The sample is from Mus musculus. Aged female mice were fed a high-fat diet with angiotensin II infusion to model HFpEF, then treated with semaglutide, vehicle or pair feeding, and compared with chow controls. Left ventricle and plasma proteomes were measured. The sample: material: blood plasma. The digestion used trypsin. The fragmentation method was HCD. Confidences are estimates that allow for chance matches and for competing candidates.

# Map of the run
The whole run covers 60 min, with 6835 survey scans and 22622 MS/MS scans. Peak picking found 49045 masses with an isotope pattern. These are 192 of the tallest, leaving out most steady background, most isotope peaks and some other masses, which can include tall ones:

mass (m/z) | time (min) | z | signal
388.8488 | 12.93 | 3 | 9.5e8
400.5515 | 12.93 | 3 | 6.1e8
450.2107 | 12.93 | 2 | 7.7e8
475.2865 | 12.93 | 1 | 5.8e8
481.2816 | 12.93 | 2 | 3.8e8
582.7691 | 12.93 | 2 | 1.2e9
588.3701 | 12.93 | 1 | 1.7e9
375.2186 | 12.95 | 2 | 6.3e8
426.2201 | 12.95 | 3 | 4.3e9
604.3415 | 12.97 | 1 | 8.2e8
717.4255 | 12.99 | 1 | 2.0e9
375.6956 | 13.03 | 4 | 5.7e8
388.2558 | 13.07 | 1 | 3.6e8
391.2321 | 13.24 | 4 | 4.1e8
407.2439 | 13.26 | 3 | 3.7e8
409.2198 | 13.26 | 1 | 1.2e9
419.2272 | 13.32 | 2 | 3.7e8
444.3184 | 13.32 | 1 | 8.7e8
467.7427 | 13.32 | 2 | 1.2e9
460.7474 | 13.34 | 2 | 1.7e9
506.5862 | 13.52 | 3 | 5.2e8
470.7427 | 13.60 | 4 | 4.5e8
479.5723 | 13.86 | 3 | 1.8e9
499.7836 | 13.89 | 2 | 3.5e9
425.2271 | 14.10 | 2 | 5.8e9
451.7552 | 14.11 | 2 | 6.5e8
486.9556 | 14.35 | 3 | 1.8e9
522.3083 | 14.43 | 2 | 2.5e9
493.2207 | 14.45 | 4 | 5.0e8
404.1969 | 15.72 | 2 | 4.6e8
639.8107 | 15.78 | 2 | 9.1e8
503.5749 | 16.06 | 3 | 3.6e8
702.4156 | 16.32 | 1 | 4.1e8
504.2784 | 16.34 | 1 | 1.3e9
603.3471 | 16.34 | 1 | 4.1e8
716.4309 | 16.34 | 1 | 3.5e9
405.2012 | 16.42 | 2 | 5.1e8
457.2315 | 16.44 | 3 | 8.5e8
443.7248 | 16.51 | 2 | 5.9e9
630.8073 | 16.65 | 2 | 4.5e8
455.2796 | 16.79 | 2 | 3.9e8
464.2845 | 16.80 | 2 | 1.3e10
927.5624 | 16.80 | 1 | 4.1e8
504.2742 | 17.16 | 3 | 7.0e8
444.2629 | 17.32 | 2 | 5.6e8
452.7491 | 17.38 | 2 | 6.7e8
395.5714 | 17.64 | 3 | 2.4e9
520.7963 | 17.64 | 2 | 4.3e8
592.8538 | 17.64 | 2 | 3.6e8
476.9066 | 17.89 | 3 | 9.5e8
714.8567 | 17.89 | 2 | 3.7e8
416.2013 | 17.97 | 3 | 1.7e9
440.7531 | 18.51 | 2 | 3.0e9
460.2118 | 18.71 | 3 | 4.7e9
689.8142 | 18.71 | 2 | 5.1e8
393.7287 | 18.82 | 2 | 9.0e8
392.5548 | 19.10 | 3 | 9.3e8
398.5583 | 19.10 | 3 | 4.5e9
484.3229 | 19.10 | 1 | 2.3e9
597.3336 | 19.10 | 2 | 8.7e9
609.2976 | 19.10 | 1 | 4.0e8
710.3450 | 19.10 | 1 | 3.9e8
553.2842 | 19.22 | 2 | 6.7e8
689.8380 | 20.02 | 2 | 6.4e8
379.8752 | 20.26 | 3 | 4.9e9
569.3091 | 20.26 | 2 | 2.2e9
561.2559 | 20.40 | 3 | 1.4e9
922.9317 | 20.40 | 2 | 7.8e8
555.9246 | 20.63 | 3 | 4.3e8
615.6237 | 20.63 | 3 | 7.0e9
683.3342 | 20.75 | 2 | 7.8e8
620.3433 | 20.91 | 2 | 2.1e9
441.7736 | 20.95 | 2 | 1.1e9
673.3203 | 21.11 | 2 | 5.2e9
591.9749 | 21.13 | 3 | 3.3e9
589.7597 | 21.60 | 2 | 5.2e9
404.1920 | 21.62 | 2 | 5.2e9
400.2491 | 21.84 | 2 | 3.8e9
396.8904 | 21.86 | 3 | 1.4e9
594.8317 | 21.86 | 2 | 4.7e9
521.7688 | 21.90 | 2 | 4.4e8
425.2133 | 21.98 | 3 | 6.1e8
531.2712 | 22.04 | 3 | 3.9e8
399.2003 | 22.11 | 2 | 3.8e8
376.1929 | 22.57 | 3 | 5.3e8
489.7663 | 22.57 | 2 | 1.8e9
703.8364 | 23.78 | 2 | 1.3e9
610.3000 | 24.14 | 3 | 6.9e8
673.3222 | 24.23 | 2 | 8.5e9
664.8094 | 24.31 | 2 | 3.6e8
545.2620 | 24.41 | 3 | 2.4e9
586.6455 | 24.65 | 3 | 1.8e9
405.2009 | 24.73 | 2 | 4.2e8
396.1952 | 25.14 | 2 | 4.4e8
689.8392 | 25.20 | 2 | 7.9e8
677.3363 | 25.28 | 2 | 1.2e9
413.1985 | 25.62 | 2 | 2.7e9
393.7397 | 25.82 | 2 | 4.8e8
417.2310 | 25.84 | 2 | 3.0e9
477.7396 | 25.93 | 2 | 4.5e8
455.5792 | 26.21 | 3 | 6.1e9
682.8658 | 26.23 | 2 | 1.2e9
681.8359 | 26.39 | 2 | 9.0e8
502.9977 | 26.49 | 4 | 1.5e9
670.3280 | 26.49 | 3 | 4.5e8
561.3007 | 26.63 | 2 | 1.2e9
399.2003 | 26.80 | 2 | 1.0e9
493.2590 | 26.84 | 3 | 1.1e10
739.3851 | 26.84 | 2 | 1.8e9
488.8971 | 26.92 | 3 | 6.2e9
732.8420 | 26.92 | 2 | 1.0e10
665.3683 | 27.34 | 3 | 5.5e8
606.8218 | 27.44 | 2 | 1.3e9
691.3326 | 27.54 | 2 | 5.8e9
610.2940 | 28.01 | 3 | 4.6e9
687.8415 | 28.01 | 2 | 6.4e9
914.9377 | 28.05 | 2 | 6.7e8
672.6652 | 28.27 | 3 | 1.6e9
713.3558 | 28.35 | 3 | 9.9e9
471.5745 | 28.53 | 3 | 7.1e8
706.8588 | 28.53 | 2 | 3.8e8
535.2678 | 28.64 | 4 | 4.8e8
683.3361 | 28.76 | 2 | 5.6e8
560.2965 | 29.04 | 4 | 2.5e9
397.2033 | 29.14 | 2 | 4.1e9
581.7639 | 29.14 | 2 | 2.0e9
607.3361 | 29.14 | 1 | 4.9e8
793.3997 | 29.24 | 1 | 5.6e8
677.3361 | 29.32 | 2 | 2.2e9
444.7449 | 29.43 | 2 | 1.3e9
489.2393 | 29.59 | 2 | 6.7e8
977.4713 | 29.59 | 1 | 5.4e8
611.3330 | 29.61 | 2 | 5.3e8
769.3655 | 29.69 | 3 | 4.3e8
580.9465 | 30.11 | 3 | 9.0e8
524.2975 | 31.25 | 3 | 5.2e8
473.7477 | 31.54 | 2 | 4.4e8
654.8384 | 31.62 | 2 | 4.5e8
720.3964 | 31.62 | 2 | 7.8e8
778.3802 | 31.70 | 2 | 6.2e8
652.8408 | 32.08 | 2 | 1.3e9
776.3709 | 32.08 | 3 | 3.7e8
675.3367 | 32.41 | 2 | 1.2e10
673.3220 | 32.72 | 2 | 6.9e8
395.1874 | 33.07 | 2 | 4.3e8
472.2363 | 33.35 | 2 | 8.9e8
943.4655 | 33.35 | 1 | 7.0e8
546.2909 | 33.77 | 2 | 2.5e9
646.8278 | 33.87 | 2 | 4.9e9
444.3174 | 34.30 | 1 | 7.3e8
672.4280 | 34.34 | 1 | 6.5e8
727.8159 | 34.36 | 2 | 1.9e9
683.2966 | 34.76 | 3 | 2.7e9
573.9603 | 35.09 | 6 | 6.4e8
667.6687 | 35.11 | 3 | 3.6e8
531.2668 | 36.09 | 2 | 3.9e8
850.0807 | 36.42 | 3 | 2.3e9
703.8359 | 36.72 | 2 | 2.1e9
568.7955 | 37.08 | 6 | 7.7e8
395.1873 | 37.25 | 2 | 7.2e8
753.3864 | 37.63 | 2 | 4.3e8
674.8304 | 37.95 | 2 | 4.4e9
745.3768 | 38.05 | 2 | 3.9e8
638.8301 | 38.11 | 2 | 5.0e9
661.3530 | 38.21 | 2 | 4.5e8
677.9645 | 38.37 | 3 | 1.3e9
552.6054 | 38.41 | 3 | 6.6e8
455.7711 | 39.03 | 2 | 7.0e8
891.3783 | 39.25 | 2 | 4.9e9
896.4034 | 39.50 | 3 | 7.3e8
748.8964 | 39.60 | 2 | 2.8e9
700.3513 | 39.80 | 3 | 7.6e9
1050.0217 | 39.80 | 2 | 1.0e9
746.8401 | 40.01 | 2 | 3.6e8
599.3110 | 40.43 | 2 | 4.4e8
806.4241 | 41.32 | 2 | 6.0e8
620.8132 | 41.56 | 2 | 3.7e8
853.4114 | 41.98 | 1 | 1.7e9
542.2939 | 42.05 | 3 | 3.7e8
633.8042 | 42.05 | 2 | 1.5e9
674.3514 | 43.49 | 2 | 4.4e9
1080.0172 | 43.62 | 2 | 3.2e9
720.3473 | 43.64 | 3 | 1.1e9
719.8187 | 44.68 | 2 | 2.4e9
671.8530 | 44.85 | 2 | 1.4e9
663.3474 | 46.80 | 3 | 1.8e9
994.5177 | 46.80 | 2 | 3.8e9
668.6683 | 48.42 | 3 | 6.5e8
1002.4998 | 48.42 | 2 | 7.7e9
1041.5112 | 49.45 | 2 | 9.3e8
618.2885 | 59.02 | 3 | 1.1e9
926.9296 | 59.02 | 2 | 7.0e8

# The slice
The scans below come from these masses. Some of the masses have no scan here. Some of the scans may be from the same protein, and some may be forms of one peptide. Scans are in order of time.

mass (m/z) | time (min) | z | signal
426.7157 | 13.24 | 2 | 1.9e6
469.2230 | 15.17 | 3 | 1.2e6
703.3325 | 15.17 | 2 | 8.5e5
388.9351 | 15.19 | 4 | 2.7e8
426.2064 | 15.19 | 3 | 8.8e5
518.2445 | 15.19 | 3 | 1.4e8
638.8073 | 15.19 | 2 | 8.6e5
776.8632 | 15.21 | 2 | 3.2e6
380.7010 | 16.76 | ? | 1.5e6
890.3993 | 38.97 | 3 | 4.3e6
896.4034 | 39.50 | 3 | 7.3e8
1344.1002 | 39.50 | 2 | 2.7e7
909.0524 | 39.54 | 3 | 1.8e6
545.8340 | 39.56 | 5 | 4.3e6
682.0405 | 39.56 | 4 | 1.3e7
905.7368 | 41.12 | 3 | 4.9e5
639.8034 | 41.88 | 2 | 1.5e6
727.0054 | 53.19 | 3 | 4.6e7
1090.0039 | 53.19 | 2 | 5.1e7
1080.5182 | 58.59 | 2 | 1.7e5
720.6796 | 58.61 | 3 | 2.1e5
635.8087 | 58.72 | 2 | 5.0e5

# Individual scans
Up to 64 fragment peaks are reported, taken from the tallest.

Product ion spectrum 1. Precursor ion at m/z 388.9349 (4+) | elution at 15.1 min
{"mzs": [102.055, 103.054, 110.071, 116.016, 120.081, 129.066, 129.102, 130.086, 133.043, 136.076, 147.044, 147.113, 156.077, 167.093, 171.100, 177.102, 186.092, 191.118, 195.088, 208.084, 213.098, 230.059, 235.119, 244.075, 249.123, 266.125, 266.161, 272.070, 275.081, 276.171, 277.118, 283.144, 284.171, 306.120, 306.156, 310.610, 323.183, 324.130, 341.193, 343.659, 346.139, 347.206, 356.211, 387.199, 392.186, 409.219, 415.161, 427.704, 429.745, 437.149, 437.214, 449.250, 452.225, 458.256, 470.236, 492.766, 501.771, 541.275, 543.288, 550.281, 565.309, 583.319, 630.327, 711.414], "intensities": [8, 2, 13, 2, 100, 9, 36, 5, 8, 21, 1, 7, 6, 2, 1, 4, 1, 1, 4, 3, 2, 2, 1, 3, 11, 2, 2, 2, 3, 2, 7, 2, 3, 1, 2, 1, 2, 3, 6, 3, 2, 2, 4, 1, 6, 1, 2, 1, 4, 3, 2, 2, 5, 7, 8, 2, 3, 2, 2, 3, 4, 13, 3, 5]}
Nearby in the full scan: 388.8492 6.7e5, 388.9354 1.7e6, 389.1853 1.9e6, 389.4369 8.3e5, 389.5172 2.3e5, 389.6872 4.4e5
Top hit: FEC(cam)NSGFKIEGHK
Match probability: 99%
Protein: Complement factor H (Cfh, P06909)
Marked peaks: 147.113 = y1 +K; 284.171 = y2 +H; 341.193 = y3 +G; 171.100 = y3++; 470.236 = y4 +E; 583.319 = y5 +I; 711.414 = y6 +K; 356.211 = y6++; 429.745 = y7++ +F; 458.256 = y8++ +G; 501.771 = y9++ +S; 277.118 = b2 +FE; 437.149 = b3 +C(cam); 129.102 = y1-H2O; 130.086 = y1-NH3; 266.161 = y2-H2O; 323.183 = y3-H2O; 452.225 = y4-H2O; 565.309 = y5-H2O; 347.206 = y6-H2O++; 449.250 = y8-H2O++; 492.766 = y9-H2O++; 550.281 = y10-NH3++; 249.123 = a2; 167.093 = internal GH-CO; 195.088 = internal GH; 275.081 = internal C(cam)N; 276.171 = internal FK; 306.120 = internal EGH-H2O; 324.130 = internal EGH; 437.214 = internal IEGH; 102.055 = E immonium; 110.071 = H immonium; 120.081 = F immonium; 133.043 = C(cam) immonium

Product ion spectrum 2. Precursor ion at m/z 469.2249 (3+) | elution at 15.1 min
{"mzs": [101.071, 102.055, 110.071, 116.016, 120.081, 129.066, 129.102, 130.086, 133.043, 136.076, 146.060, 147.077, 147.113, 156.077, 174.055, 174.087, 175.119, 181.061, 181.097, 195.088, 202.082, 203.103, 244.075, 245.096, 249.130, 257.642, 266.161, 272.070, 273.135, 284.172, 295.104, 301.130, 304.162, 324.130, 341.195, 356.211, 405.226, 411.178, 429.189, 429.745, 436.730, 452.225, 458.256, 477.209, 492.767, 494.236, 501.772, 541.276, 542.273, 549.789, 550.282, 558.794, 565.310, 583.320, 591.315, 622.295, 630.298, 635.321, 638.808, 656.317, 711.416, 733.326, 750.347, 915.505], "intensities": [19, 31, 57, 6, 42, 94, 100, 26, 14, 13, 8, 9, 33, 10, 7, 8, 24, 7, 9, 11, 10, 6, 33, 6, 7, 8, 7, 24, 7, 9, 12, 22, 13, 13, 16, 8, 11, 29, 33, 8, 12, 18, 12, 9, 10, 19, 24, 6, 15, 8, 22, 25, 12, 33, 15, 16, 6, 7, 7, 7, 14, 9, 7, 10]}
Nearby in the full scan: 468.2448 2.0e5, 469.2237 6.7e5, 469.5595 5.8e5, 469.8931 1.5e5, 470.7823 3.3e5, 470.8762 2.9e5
Relative to scan 1, the neutral mass is about 147.06 Da lighter. The two peak together, so the shorter may have broken off the longer in the ion source. Shared peaks include scan 1's y2, y3, y5, y6, y6++, y7++, y8++ and y9++.
Top hit: EC(cam)NSGFKIEGHK
Match probability: 99%
Protein: Complement factor H (Cfh, P06909)
Marked peaks: 147.113 = y1 +K; 284.172 = y2 +H; 341.195 = y3 +G; 583.320 = y5 +IE; 711.416 = y6 +K; 356.211 = y6++; 429.745 = y7++ +F; 915.505 = y8 +G; 458.256 = y8++; 501.772 = y9++ +S; 558.794 = y10++ +N; 638.808 = y11++ +C(cam); 129.102 = y1-H2O; 130.086 = y1-NH3; 266.161 = y2-H2O; 452.225 = y4-H2O; 565.310 = y5-H2O; 492.767 = y9-H2O++; 549.789 = y10-H2O++; 550.282 = y10-NH3++; 630.298 = y11-NH3++; 272.070 = b2-H2O; 102.055 = a1; 174.087 = internal NS-CO; 195.088 = internal GH; 202.082 = internal NS; 324.130 = internal EGH; 110.071 = H immonium; 120.081 = F immonium; 133.043 = C(cam) immonium

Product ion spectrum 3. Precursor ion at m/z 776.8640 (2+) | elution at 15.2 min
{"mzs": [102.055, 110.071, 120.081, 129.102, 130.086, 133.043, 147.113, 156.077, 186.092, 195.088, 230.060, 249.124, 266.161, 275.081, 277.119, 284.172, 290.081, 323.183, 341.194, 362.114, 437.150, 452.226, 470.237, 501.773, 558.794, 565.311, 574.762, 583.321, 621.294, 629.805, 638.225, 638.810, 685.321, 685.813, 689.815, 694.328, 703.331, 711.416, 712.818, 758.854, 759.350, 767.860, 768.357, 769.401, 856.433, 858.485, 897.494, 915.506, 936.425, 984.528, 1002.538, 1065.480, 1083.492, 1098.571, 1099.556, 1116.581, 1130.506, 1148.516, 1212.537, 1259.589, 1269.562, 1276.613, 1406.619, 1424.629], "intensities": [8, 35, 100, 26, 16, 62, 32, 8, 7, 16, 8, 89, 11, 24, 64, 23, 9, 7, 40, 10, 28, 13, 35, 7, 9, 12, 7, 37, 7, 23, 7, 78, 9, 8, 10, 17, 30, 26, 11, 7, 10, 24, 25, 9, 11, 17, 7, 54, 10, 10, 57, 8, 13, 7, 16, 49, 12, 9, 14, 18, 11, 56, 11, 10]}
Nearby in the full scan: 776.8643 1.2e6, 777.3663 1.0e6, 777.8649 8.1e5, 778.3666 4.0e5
Same neutral mass as scan 1, in a different charge state and at about the same time. The peaks in common include scan 1's b3, y1, y2, y3, y4, y5, y6 and y9++.
Top hit: FEC(cam)NSGFKIEGHK
Match probability: 99%
Protein: Complement factor H (Cfh, P06909)
Marked peaks: 147.113 = y1 +K; 284.172 = y2 +H; 341.194 = y3 +G; 470.237 = y4 +E; 583.321 = y5 +I; 711.416 = y6 +K; 858.485 = y7 +F; 915.506 = y8 +G; 1002.538 = y9 +S; 501.773 = y9++; 1116.581 = y10 +N; 558.794 = y10++; 1276.613 = y11 +C(cam); 638.810 = y11++; 703.331 = y12++ +E; 277.119 = b2 +FE; 437.150 = b3 +C(cam); 638.225 = b5 +NS; 1083.492 = b9; 1212.537 = b10 +E; 1269.562 = b11 +G; 1406.619 = b12 +H; 129.102 = y1-H2O; 130.086 = y1-NH3; 266.161 = y2-H2O; 323.183 = y3-H2O; 452.226 = y4-H2O; 565.311 = y5-H2O; 897.494 = y8-H2O; 984.528 = y9-H2O; 1098.571 = y10-H2O; 1099.556 = y10-NH3; 1259.589 = y11-NH3; 629.805 = y11-H2O++; 694.328 = y12-H2O++; 1065.480 = b9-H2O; 249.124 = a2; 767.860 = p-H2O++; 768.357 = p-NH3++; 195.088 = internal GH; 275.081 = internal C(cam)N; 290.081 = internal EC(cam); 362.114 = internal C(cam)NS; 102.055 = E immonium; 110.071 = H immonium; 120.081 = F immonium; 133.043 = C(cam) immonium

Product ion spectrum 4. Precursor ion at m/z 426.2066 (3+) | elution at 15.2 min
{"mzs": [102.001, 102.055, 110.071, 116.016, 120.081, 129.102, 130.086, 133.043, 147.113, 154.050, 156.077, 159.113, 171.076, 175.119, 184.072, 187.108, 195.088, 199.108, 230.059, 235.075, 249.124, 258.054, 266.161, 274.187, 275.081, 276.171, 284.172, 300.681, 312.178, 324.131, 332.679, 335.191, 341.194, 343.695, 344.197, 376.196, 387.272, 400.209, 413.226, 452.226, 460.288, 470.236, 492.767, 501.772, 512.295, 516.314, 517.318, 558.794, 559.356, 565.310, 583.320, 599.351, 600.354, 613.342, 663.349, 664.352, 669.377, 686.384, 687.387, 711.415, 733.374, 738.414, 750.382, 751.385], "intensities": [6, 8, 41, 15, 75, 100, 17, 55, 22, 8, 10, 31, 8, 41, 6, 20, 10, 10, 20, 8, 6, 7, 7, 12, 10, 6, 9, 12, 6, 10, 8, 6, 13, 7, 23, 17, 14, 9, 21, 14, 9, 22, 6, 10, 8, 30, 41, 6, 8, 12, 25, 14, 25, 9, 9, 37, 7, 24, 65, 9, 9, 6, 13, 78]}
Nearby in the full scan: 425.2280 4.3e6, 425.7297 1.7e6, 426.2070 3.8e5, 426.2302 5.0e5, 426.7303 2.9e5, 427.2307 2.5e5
Relative to scan 2, the neutral mass is about 129.05 Da lighter. The two peak together, so the shorter may have broken off the longer in the ion source. Shared peaks include that scan's y1, y2, y3, y5, y6, y9++ and y10++.
Top hit: C(cam)NSGFKIEGHK
Match probability: 99%
Protein: Complement factor H (Cfh, P06909)
Marked peaks: 147.113 = y1 +K; 284.172 = y2 +H; 341.194 = y3 +G; 470.236 = y4 +E; 583.320 = y5 +I; 711.415 = y6 +K; 501.772 = y9++ +SGF; 558.794 = y10++ +N; 275.081 = b2 +C(cam)N; 129.102 = y1-H2O; 130.086 = y1-NH3; 266.161 = y2-H2O; 452.226 = y4-H2O; 565.310 = y5-H2O; 492.767 = y9-H2O++; 258.054 = b2-NH3; 133.043 = a1; 324.131 = internal EGH; 102.055 = E immonium; 110.071 = H immonium; 120.081 = F immonium

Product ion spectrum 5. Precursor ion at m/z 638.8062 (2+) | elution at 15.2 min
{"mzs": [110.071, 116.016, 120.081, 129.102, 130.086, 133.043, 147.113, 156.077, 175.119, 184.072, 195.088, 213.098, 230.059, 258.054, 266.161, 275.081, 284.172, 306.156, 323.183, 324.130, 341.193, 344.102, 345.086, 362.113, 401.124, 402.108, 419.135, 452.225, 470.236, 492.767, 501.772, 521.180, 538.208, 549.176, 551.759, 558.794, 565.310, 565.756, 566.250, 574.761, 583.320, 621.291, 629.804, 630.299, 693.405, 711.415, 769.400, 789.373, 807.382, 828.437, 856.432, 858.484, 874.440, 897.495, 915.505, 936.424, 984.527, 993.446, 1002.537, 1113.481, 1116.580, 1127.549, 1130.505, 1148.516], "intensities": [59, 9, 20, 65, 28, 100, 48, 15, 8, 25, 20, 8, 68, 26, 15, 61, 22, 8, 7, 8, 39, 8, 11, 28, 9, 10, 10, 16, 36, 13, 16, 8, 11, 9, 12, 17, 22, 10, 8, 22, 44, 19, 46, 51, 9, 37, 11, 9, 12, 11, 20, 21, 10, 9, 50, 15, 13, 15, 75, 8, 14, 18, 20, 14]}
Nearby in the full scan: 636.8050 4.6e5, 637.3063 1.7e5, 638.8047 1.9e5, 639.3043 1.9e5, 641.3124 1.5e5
Same neutral mass as scan 4, in a different charge state and at about the same time. Recurring here: scan 4's y1, y2, y3, y4, y5, y6, y9++ and y10++.
Top hit: C(cam)NSGFKIEGHK
Match probability: 99%
Protein: Complement factor H (Cfh, P06909)
Marked peaks: 147.113 = y1 +K; 284.172 = y2 +H; 341.193 = y3 +G; 470.236 = y4 +E; 583.320 = y5 +I; 711.415 = y6 +K; 858.484 = y7 +F; 915.505 = y8 +G; 1002.537 = y9 +S; 501.772 = y9++; 1116.580 = y10 +N; 558.794 = y10++; 275.081 = b2 +C(cam)N; 362.113 = b3 +S; 419.135 = b4 +G; 807.382 = b7 +FKI; 936.424 = b8 +E; 993.446 = b9 +G; 1130.505 = b10 +H; 565.756 = b10++; 129.102 = y1-H2O; 130.086 = y1-NH3; 266.161 = y2-H2O; 323.183 = y3-H2O; 452.225 = y4-H2O; 565.310 = y5-H2O; 693.405 = y6-H2O; 897.495 = y8-H2O; 984.527 = y9-H2O; 492.767 = y9-H2O++; 258.054 = b2-NH3; 344.102 = b3-H2O; 345.086 = b3-NH3; 401.124 = b4-H2O; 402.108 = b4-NH3; 549.176 = b5-NH3; 789.373 = b7-H2O; 1113.481 = b10-NH3; 133.043 = a1; 629.804 = p-H2O++; 630.299 = p-NH3++; 195.088 = internal GH; 324.130 = internal EGH; 110.071 = H immonium; 120.081 = F immonium

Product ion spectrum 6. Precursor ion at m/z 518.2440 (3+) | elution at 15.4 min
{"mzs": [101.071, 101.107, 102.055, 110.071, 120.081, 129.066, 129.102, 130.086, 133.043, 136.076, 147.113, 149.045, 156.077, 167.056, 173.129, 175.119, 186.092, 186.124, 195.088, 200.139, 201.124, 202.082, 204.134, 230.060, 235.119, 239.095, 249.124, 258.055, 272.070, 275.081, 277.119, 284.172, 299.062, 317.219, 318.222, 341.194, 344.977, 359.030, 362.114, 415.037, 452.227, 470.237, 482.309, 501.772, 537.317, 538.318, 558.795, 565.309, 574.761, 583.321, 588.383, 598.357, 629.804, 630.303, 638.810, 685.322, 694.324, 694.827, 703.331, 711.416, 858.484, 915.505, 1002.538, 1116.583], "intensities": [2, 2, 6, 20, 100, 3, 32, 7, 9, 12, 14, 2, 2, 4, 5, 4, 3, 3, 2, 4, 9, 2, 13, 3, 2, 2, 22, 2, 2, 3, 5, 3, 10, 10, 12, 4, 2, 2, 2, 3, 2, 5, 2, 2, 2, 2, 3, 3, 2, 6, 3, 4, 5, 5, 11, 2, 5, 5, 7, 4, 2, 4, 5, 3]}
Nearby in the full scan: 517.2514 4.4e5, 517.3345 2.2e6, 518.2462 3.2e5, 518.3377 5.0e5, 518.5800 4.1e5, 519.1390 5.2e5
The same neutral mass as scan 1, in a different charge state and at about the same time. Shared peaks include that scan's b2, y1, y2, y3, y4, y5, y6 and y9++.
Top hit: FEC(cam)NSGFKIEGHK
Match probability: 99%
Protein: Complement factor H (Cfh, P06909)
Marked peaks: 147.113 = y1 +K; 284.172 = y2 +H; 341.194 = y3 +G; 470.237 = y4 +E; 583.321 = y5 +I; 711.416 = y6 +K; 858.484 = y7 +F; 915.505 = y8 +G; 1002.538 = y9 +S; 501.772 = y9++; 1116.583 = y10 +N; 558.795 = y10++; 638.810 = y11++ +C(cam); 703.331 = y12++ +E; 277.119 = b2 +FE; 129.102 = y1-H2O; 130.086 = y1-NH3; 452.227 = y4-H2O; 565.309 = y5-H2O; 629.804 = y11-H2O++; 694.324 = y12-H2O++; 249.124 = a2; 195.088 = internal GH; 202.082 = internal NS; 275.081 = internal C(cam)N; 362.114 = internal C(cam)NS; 101.107 = K immonium; 102.055 = E immonium; 110.071 = H immonium; 120.081 = F immonium; 133.043 = C(cam) immonium; 630.303 = y11-H2O++ isotope; 694.827 = y12-H2O++ isotope

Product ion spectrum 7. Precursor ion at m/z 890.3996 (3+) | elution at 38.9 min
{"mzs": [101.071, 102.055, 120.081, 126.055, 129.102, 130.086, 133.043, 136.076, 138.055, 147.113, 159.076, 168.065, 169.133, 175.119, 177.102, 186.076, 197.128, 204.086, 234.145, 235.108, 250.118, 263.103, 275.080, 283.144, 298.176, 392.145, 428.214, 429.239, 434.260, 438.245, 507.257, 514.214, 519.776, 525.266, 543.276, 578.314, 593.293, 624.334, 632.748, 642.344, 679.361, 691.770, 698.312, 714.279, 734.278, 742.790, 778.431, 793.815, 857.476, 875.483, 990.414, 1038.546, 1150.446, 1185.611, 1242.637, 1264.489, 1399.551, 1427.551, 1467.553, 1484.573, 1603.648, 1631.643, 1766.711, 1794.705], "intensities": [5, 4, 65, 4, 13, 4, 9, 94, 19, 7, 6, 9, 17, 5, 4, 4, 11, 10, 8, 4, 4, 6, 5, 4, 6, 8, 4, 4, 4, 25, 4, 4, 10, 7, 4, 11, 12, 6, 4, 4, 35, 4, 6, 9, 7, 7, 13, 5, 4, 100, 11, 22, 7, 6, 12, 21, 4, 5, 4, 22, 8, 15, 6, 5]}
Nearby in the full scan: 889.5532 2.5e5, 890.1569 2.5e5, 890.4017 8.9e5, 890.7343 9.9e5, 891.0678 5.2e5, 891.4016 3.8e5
Top hit: SDD(-h2o)EIRYEC(cam)NYGFYPVTGSTVSK
Match probability: 30%
Other possibilities: SD(-h2o)DEIRYEC(cam)NYGFYPVTGSTVSK (confidence 30%); S(-h2o)DDEIRYEC(cam)NYGFYPVTGSTVSK (confidence 15%); SDDE(-h2o)IRYEC(cam)NYGFYPVTGSTVSK (confidence 10%)
Protein: Complement factor H (Cfh, P06909)
Marked peaks, taking the likeliest candidate: 147.113 = y1 +K; 234.145 = y2 +S; 434.260 = y4 +TV; 578.314 = y6 +GS; 679.361 = y7 +T; 778.431 = y8 +V; 875.483 = y9 +P; 438.245 = y9++; 1038.546 = y10 +Y; 519.776 = y10++; 1185.611 = y11 +F; 1242.637 = y12 +G; 698.312 = b6; 990.414 = b8 +YE; 1150.446 = b9 +C(cam); 1264.489 = b10 +N; 632.748 = b10++; 1427.551 = b11 +Y; 714.279 = b11++; 1484.573 = b12 +G; 742.790 = b12++; 1631.643 = b13 +F; 1794.705 = b14 +Y; 129.102 = y1-H2O; 130.086 = y1-NH3; 857.476 = y9-H2O; 429.239 = y9-H2O++; 1467.553 = b12-NH3; 734.278 = b12-NH3++; 1399.551 = a11; 1603.648 = a13; 1766.711 = a14; 159.076 = internal TG; 169.133 = internal PV-CO; 197.128 = internal PV; 275.080 = internal C(cam)N; 298.176 = internal PVT; 507.257 = internal FYPV; 543.276 = internal PVTGST; 102.055 = E immonium; 120.081 = F immonium; 133.043 = C(cam) immonium; 136.076 = Y immonium

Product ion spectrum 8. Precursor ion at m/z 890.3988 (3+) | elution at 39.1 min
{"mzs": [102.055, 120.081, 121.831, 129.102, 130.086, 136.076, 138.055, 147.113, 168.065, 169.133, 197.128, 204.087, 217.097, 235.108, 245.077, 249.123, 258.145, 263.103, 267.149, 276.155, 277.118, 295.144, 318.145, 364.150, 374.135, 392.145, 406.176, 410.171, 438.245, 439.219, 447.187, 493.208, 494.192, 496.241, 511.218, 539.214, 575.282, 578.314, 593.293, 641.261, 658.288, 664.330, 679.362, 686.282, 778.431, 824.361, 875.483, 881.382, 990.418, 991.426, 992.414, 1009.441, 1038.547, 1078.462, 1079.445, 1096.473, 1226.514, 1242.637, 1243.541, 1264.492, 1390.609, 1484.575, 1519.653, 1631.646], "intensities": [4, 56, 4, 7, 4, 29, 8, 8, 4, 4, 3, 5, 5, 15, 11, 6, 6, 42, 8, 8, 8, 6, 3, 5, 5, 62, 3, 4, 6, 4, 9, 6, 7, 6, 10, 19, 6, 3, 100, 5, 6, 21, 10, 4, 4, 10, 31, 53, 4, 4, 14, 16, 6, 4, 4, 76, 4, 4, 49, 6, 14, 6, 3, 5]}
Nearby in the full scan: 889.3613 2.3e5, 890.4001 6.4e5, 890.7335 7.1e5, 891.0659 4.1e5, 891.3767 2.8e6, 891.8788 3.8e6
Top hit: SD(-h2o)DEIRYEC(cam)NYGFYPVTGSTVSK
Match probability: 10%
Other possibilities: SDD(-h2o)EIRYEC(cam)NYGFYPVTGSTVSK (confidence 10%); S(-h2o)DDEIRYEC(cam)NYGFYPVTGSTVSK (confidence 5%)
Protein: Complement factor H (Cfh, P06909), if the peptide is right
Marked peaks, taking the likeliest candidate: 147.113 = y1 +K; 578.314 = y6; 679.362 = y7 +T; 778.431 = y8 +V; 875.483 = y9 +P; 438.245 = y9++; 1038.547 = y10 +Y; 1242.637 = y12 +GF; 990.418 = b8; 1264.492 = b10 +C(cam)N; 1484.575 = b12 +YG; 1631.646 = b13 +F; 129.102 = y1-H2O; 130.086 = y1-NH3; 258.145 = internal VTG; 102.055 = E immonium; 120.081 = F immonium; 136.076 = Y immonium; 991.426 = b8 isotope

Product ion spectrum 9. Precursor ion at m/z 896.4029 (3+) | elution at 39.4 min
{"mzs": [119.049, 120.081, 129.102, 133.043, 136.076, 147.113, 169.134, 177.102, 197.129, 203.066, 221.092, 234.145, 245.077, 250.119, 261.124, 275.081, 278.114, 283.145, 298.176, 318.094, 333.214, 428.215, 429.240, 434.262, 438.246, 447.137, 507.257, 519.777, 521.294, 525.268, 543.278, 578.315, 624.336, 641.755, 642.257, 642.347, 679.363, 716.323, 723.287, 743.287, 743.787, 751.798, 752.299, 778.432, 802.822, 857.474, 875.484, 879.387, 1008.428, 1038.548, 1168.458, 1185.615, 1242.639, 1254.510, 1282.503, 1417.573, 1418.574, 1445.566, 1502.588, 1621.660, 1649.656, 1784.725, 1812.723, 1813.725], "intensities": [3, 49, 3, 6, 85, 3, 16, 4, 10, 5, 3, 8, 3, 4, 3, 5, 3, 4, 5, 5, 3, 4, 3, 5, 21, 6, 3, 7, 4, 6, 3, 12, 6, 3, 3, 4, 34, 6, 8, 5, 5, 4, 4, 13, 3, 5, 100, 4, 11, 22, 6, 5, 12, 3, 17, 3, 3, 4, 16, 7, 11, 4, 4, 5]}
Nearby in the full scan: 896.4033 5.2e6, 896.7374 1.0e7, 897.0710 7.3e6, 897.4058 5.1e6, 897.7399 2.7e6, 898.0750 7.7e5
Top hit: SDDEIRYEC(cam)NYGFYPVTGSTVSK
Match probability: 99%
Protein: Complement factor H (Cfh, P06909)
Marked peaks: 147.113 = y1 +K; 234.145 = y2 +S; 333.214 = y3 +V; 434.262 = y4 +T; 521.294 = y5 +S; 578.315 = y6 +G; 679.363 = y7 +T; 778.432 = y8 +V; 875.484 = y9 +P; 438.246 = y9++; 1038.548 = y10 +Y; 519.777 = y10++; 1185.615 = y11 +F; 1242.639 = y12 +G; 203.066 = b2 +SD; 318.094 = b3 +D; 447.137 = b4 +E; 716.323 = b6 +IR; 879.387 = b7 +Y; 1008.428 = b8 +E; 1168.458 = b9 +C(cam); 1282.503 = b10 +N; 641.755 = b10++; 1445.566 = b11 +Y; 723.287 = b11++; 1502.588 = b12 +G; 751.798 = b12++; 1649.656 = b13 +F; 1812.723 = b14 +Y; 129.102 = y1-H2O; 857.474 = y9-H2O; 429.240 = y9-H2O++; 743.287 = b12-NH3++; 1254.510 = a10; 1417.573 = a11; 1621.660 = a13; 1784.725 = a14; 169.134 = internal PV-CO; 197.129 = internal PV; 221.092 = internal YG; 245.077 = internal DE; 250.119 = internal NY-CO; 261.124 = internal YP; 275.081 = internal C(cam)N; 278.114 = internal NY; 298.176 = internal PVT; 507.257 = internal FYPV; 543.278 = internal PVTGST; 120.081 = F immonium; 133.043 = C(cam) immonium; 136.076 = Y immonium; 642.257 = b10++ isotope; 743.787 = b12-NH3++ isotope; 752.299 = b12++ isotope; 1418.574 = a11 isotope; 1813.725 = b14 isotope

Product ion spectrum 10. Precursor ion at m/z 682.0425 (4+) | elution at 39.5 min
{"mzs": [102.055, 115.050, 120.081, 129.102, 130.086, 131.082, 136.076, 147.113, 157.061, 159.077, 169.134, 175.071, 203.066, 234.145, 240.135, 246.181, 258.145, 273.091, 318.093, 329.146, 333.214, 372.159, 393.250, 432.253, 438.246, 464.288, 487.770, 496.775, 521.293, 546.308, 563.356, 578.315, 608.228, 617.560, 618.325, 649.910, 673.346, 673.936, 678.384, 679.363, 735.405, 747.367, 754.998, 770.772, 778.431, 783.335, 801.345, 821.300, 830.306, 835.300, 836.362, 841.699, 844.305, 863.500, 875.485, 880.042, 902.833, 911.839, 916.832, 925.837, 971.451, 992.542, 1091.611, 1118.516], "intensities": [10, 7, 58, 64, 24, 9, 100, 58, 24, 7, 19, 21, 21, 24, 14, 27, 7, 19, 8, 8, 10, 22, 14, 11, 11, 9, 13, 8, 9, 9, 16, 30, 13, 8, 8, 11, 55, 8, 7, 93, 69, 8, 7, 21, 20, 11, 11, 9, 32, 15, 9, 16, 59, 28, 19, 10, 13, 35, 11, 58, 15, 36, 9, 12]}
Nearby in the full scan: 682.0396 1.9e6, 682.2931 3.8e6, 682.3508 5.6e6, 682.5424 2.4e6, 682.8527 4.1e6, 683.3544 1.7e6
Against scan 9, the neutral mass is about 37.95 Da heavier. Recurring here: that scan's y2, y3, y5, y6, y7, y8, y9 and y9++. Moved by the same mass, divided by the ion's charge: that scan's b12++ to 770.772.
Top hit: SDDEIRYEC(cam)NYGFYPVTGSTVSK + a potassium ion in place of a proton (+37.956 Da) (site open)
Match probability: 90%
Protein: Complement factor H (Cfh, P06909)
Marked peaks: 147.113 = y1 +K; 234.145 = y2 +S; 333.214 = y3 +V; 521.293 = y5 +ST; 578.315 = y6 +G; 679.363 = y7 +T; 778.431 = y8 +V; 875.485 = y9 +P; 438.246 = y9++; 841.699 = y21+++; 880.042 = y22+++ +D; 203.066 = b2 +SD; 318.093 = b3 +D; 770.772 = b12++; 844.305 = b13++ +F; 925.837 = b14++ +Y; 129.102 = y1-H2O; 130.086 = y1-NH3; 835.300 = b13-H2O++; 916.832 = b14-H2O++; 175.071 = a2; 131.082 = internal TG-CO; 159.077 = internal TG; 240.135 = internal VTG-H2O; 258.145 = internal VTG; 102.055 = E immonium; 120.081 = F immonium; 136.076 = Y immonium

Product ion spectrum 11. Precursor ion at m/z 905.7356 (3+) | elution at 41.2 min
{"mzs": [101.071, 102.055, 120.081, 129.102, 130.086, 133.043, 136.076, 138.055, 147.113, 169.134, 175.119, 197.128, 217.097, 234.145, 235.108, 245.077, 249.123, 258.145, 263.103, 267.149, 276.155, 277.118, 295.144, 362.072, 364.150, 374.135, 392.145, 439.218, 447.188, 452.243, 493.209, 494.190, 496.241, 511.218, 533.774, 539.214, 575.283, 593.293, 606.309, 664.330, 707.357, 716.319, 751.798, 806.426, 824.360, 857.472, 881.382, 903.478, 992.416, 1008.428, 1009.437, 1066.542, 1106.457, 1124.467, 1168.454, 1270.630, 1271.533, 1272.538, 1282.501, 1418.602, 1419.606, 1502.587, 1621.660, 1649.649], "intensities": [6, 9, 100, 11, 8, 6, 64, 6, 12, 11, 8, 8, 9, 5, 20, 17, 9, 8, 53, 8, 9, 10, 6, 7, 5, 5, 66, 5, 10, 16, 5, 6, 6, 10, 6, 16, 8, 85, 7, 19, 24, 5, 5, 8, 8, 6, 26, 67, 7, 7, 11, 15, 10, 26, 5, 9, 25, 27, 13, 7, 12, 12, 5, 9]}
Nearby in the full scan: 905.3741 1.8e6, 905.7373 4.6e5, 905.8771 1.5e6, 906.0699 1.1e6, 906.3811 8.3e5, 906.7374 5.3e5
Against scan 9, the neutral mass is about 28.00 Da heavier. Shared peaks include that scan's b8, b9, b10, b12, b12++, b13, y1 and y2. Moved by the same mass, divided by the ion's charge: scan 9's y6 to 606.309, y7 to 707.357, y8 to 806.426, y9 to 903.478, y9++ to 452.243.
Top hit: SDDEIRYEC(cam)NYGFYPVTGS(fo)TVSK
Match probability: 60%
Other possibilities: SDDEIRYEC(cam)NYGFYPVTGST(fo)VSK (confidence 25%)
Protein: Complement factor H (Cfh, P06909)
Marked peaks, taking the likeliest candidate: 147.113 = y1 +K; 234.145 = y2 +S; 606.309 = y6; 707.357 = y7 +T; 806.426 = y8 +V; 903.478 = y9 +P; 452.243 = y9++; 1066.542 = y10 +Y; 533.774 = y10++; 1270.630 = y12 +GF; 716.319 = b6; 1008.428 = b8 +YE; 1168.454 = b9 +C(cam); 1282.501 = b10 +N; 1502.587 = b12 +YG; 751.798 = b12++; 1649.649 = b13 +F; 129.102 = y1-H2O; 130.086 = y1-NH3; 295.144 = y6-NH3++; 1621.660 = a13; 258.145 = internal VTG; 102.055 = E immonium; 120.081 = F immonium; 133.043 = C(cam) immonium; 136.076 = Y immonium

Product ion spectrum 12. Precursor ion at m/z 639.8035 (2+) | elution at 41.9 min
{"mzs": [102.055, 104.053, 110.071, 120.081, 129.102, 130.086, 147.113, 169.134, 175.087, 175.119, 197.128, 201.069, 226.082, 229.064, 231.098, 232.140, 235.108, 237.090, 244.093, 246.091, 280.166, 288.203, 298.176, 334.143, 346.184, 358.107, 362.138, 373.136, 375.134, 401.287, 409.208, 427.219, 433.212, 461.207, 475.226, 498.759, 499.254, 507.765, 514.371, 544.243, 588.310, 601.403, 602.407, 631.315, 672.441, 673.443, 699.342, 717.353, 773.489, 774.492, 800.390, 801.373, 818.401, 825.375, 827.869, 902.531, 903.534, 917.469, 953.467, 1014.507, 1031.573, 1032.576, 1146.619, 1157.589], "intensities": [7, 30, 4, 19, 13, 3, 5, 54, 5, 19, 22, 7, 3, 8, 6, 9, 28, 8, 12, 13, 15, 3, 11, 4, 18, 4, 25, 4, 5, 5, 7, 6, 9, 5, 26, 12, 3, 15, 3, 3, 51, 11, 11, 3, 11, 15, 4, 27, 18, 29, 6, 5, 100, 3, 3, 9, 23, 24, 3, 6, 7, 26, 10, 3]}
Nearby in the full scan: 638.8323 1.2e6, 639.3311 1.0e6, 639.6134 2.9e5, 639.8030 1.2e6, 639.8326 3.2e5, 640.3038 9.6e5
Top hit: C(triox)LPVTELENGR
Match probability: 85%
Protein: Complement factor H (Cfh, P06909)
Marked peaks: 175.119 = y1 +R; 232.140 = y2 +G; 346.184 = y3 +N; 475.226 = y4 +E; 588.310 = y5 +L; 717.353 = y6 +E; 818.401 = y7 +T; 917.469 = y8 +V; 507.765 = y9++ +P; 362.138 = b3 +C(triox)LP; 461.207 = b4 +V; 699.342 = y6-H2O; 800.390 = y7-H2O; 801.373 = y7-NH3; 498.759 = y9-H2O++; 499.254 = y9-NH3++; 544.243 = b5-H2O; 237.090 = a2; 334.143 = a3; 433.212 = a4; 169.134 = internal PV-CO; 197.128 = internal PV; 226.082 = internal EN-H2O; 231.098 = internal TE; 244.093 = internal EN; 280.166 = internal PVT-H2O; 298.176 = internal PVT; 427.219 = internal PVTE; 102.055 = E immonium

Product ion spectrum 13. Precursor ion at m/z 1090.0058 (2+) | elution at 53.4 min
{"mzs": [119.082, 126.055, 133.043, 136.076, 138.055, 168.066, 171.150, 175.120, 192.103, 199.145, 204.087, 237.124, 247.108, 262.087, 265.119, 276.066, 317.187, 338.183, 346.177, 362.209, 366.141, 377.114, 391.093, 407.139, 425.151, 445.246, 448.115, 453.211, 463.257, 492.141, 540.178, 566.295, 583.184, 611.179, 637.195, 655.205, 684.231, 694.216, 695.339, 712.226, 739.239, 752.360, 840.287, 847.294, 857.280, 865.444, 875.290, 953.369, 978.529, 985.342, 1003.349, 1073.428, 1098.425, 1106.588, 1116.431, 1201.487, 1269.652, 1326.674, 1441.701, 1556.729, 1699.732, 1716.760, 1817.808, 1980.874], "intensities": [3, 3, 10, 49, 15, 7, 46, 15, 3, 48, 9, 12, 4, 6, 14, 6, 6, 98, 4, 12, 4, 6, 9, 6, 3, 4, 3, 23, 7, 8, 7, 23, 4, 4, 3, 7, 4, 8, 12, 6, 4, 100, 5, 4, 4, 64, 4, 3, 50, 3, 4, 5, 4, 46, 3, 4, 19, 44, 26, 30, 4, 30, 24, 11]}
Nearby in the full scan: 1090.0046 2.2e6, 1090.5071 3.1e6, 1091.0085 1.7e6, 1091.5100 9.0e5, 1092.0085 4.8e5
Top hit: VVYTC(cam)DDGYQLLGEIDYR
Match probability: 99%
Protein: Complement factor H (Cfh, P06909)
Marked peaks: 175.120 = y1 +R; 338.183 = y2 +Y; 453.211 = y3 +D; 566.295 = y4 +I; 695.339 = y5 +E; 752.360 = y6 +G; 865.444 = y7 +L; 978.529 = y8 +L; 1106.588 = y9 +Q; 1269.652 = y10 +Y; 1326.674 = y11 +G; 1441.701 = y12 +D; 1556.729 = y13 +D; 1716.760 = y14 +C(cam); 1817.808 = y15 +T; 1980.874 = y16 +Y; 199.145 = b2 +VV; 362.209 = b3 +Y; 463.257 = b4 +T; 1073.428 = b9; 1201.487 = b10 +Q; 1699.732 = y14-NH3; 445.246 = b4-H2O; 171.150 = a2; 237.124 = internal YT-CO; 247.108 = internal YT-H2O; 262.087 = internal TC(cam); 265.119 = internal YT; 276.066 = internal C(cam)D; 377.114 = internal TC(cam)D; 391.093 = internal C(cam)DD; 407.139 = internal YTC(cam)-H2O; 425.151 = internal YTC(cam); 448.115 = internal C(cam)DDG; 492.141 = internal TC(cam)DD; 540.178 = internal YTC(cam)D; 133.043 = C(cam) immonium; 136.076 = Y immonium

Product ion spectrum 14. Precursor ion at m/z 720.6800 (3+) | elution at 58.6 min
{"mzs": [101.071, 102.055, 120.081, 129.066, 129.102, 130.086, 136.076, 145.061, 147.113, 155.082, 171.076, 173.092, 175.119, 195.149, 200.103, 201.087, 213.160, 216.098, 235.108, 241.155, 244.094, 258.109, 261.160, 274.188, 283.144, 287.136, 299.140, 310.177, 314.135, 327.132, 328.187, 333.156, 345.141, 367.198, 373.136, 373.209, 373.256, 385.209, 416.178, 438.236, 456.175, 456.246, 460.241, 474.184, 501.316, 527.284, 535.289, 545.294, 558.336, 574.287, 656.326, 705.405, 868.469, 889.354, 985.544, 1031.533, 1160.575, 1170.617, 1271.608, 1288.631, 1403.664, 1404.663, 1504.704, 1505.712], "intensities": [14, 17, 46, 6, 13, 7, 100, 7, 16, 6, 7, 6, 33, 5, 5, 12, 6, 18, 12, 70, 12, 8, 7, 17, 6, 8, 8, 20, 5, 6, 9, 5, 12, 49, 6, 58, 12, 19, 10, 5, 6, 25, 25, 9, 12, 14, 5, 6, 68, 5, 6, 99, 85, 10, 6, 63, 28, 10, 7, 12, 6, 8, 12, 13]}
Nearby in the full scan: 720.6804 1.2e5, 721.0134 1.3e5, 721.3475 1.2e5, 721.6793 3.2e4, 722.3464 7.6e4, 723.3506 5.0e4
Top hit: (fo)-IVSGAAETDQEYYFGQVVR
Match probability: 80%
Other possibilities: IVS(fo)GAAETDQEYYFGQVVR (confidence 5%)
Protein: Complement factor H (Cfh, P06909)
Marked peaks, taking the likeliest candidate: 175.119 = y1 +R; 274.188 = y2 +V; 373.256 = y3 +V; 501.316 = y4 +Q; 558.336 = y5 +G; 705.405 = y6 +F; 868.469 = y7 +Y; 1031.533 = y8 +Y; 1160.575 = y9 +E; 1288.631 = y10 +Q; 1403.664 = y11 +D; 1504.704 = y12 +T; 241.155 = b2 +(fo)-IV; 328.187 = b3 +S; 385.209 = b4 +G; 456.246 = b5 +A; 527.284 = b6 +A; 656.326 = b7 +E; 1271.608 = y10-NH3; 310.177 = b3-H2O; 367.198 = b4-H2O; 438.236 = b5-H2O; 213.160 = a2; 129.066 = internal GA; 145.061 = internal SG; 173.092 = internal AE-CO; 200.103 = internal GAA; 201.087 = internal AE; 216.098 = internal SGA; 244.094 = internal DQ; 258.109 = internal QE; 287.136 = internal SGAA; 299.140 = internal YY-CO; 327.132 = internal YY; 333.156 = internal FGQ; 345.141 = internal TDQ; 373.136 = internal DQE; 456.175 = internal EYY; 474.184 = internal ETDQ; 101.071 = Q immonium; 102.055 = E immonium; 120.081 = F immonium; 136.076 = Y immonium; 1404.663 = y11 isotope; 1505.712 = y12 isotope

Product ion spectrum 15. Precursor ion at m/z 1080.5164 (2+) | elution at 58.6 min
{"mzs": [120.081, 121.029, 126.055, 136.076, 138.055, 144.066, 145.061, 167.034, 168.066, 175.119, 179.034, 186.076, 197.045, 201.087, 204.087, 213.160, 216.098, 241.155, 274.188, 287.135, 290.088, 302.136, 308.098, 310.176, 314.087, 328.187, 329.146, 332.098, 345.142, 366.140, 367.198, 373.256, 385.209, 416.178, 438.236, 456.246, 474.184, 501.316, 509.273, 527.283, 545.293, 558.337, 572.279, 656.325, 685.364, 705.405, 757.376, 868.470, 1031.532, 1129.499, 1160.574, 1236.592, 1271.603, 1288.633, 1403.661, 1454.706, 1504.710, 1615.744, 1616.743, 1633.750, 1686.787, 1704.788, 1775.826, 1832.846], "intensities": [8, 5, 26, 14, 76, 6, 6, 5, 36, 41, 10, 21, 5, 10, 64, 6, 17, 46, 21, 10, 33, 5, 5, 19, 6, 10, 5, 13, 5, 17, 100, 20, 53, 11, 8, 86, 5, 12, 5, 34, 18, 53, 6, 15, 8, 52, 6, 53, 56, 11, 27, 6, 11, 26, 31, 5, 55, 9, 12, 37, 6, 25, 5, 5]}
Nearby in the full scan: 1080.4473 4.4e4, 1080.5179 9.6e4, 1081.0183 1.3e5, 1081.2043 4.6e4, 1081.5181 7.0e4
Top hit: (fo)-IVSGAAETDQEYYFGQVVR
Match probability: 85%
Protein: Complement factor H (Cfh, P06909)
Marked peaks: 175.119 = y1 +R; 274.188 = y2 +V; 373.256 = y3 +V; 501.316 = y4 +Q; 558.337 = y5 +G; 705.405 = y6 +F; 868.470 = y7 +Y; 1031.532 = y8 +Y; 1160.574 = y9 +E; 1288.633 = y10 +Q; 1403.661 = y11 +D; 1504.710 = y12 +T; 1633.750 = y13 +E; 1704.788 = y14 +A; 1775.826 = y15 +A; 1832.846 = y16 +G; 241.155 = b2 +(fo)-IV; 328.187 = b3 +S; 385.209 = b4 +G; 456.246 = b5 +A; 527.283 = b6 +A; 656.325 = b7 +E; 757.376 = b8 +T; 1129.499 = b11 +DQE; 572.279 = y9-NH3++; 1271.603 = y10-NH3; 1615.744 = y13-H2O; 1686.787 = y14-H2O; 310.176 = b3-H2O; 367.198 = b4-H2O; 438.236 = b5-H2O; 509.273 = b6-H2O; 213.160 = a2; 145.061 = internal SG; 201.087 = internal AE; 216.098 = internal SGA; 287.135 = internal SGAA; 302.136 = internal AET; 329.146 = internal GAAE; 345.142 = internal TDQ; 474.184 = internal ETDQ; 120.081 = F immonium; 136.076 = Y immonium; 1616.743 = y13-H2O isotope

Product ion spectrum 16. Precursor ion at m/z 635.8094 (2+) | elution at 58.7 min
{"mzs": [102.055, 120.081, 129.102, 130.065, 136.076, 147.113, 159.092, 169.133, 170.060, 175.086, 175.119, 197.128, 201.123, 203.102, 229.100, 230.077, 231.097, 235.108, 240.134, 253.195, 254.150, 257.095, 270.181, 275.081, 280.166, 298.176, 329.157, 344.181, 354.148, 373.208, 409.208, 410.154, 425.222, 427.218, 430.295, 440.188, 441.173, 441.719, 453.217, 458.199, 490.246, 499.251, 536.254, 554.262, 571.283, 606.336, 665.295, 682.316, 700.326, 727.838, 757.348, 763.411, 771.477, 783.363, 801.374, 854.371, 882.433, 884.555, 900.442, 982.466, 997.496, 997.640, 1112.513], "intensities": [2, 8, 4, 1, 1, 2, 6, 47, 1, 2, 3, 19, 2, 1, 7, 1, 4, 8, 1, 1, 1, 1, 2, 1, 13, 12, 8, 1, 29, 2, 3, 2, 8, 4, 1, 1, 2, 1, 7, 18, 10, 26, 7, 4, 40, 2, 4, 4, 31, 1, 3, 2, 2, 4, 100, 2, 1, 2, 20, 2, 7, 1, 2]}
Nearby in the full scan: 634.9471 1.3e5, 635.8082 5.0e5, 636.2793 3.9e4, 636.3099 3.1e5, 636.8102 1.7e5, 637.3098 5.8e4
Top hit: unidentified

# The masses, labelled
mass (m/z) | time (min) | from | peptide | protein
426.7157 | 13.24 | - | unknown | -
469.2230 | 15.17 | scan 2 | EC(cam)NSGFKIEGHK | Cfh
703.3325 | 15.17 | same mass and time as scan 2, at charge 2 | EC(cam)NSGFKIEGHK | Cfh
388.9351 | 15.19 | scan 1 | FEC(cam)NSGFKIEGHK | Cfh
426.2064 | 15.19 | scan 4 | C(cam)NSGFKIEGHK | Cfh
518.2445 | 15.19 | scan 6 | FEC(cam)NSGFKIEGHK | Cfh
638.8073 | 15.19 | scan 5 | C(cam)NSGFKIEGHK | Cfh
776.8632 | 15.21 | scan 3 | FEC(cam)NSGFKIEGHK | Cfh
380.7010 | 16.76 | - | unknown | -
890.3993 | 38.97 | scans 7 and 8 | SDD(-h2o)EIRYEC(cam)NYGFYPVTGSTVSK (site uncertain) | Cfh
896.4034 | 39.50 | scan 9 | SDDEIRYEC(cam)NYGFYPVTGSTVSK | Cfh
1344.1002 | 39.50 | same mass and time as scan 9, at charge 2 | SDDEIRYEC(cam)NYGFYPVTGSTVSK | Cfh
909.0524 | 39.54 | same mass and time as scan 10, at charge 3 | SDDEIRYEC(cam)NYGFYPVTGSTVSK + a potassium ion in place of a proton (+37.956 Da) (site open) | Cfh
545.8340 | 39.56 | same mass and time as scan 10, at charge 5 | SDDEIRYEC(cam)NYGFYPVTGSTVSK + a potassium ion in place of a proton (+37.956 Da) (site open) | Cfh
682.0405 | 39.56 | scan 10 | SDDEIRYEC(cam)NYGFYPVTGSTVSK with a potassium ion in place of a proton (+37.956 Da); the site is not settled | Cfh
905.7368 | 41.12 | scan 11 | SDDEIRYEC(cam)NYGFYPVTGS(fo)TVSK (site uncertain) | Cfh
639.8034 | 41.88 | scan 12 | C(triox)LPVTELENGR | Cfh
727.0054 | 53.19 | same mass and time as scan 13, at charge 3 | VVYTC(cam)DDGYQLLGEIDYR | Cfh
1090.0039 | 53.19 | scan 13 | VVYTC(cam)DDGYQLLGEIDYR | Cfh
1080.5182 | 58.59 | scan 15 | (fo)-IVSGAAETDQEYYFGQVVR | Cfh
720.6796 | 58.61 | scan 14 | (fo)-IVSGAAETDQEYYFGQVVR (site uncertain) | Cfh
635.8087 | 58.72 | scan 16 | unknown | -

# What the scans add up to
- Scans 1, 2, 3, 4, 5, 6, 7, 9, 10, 11, 12, 13, 14 and 15: 7 peptides of Complement factor H (Cfh, P06909). These scans cover residues 110-127, 146-188 and 286-308 of its 1234 residues. Scan 8 may belong here too.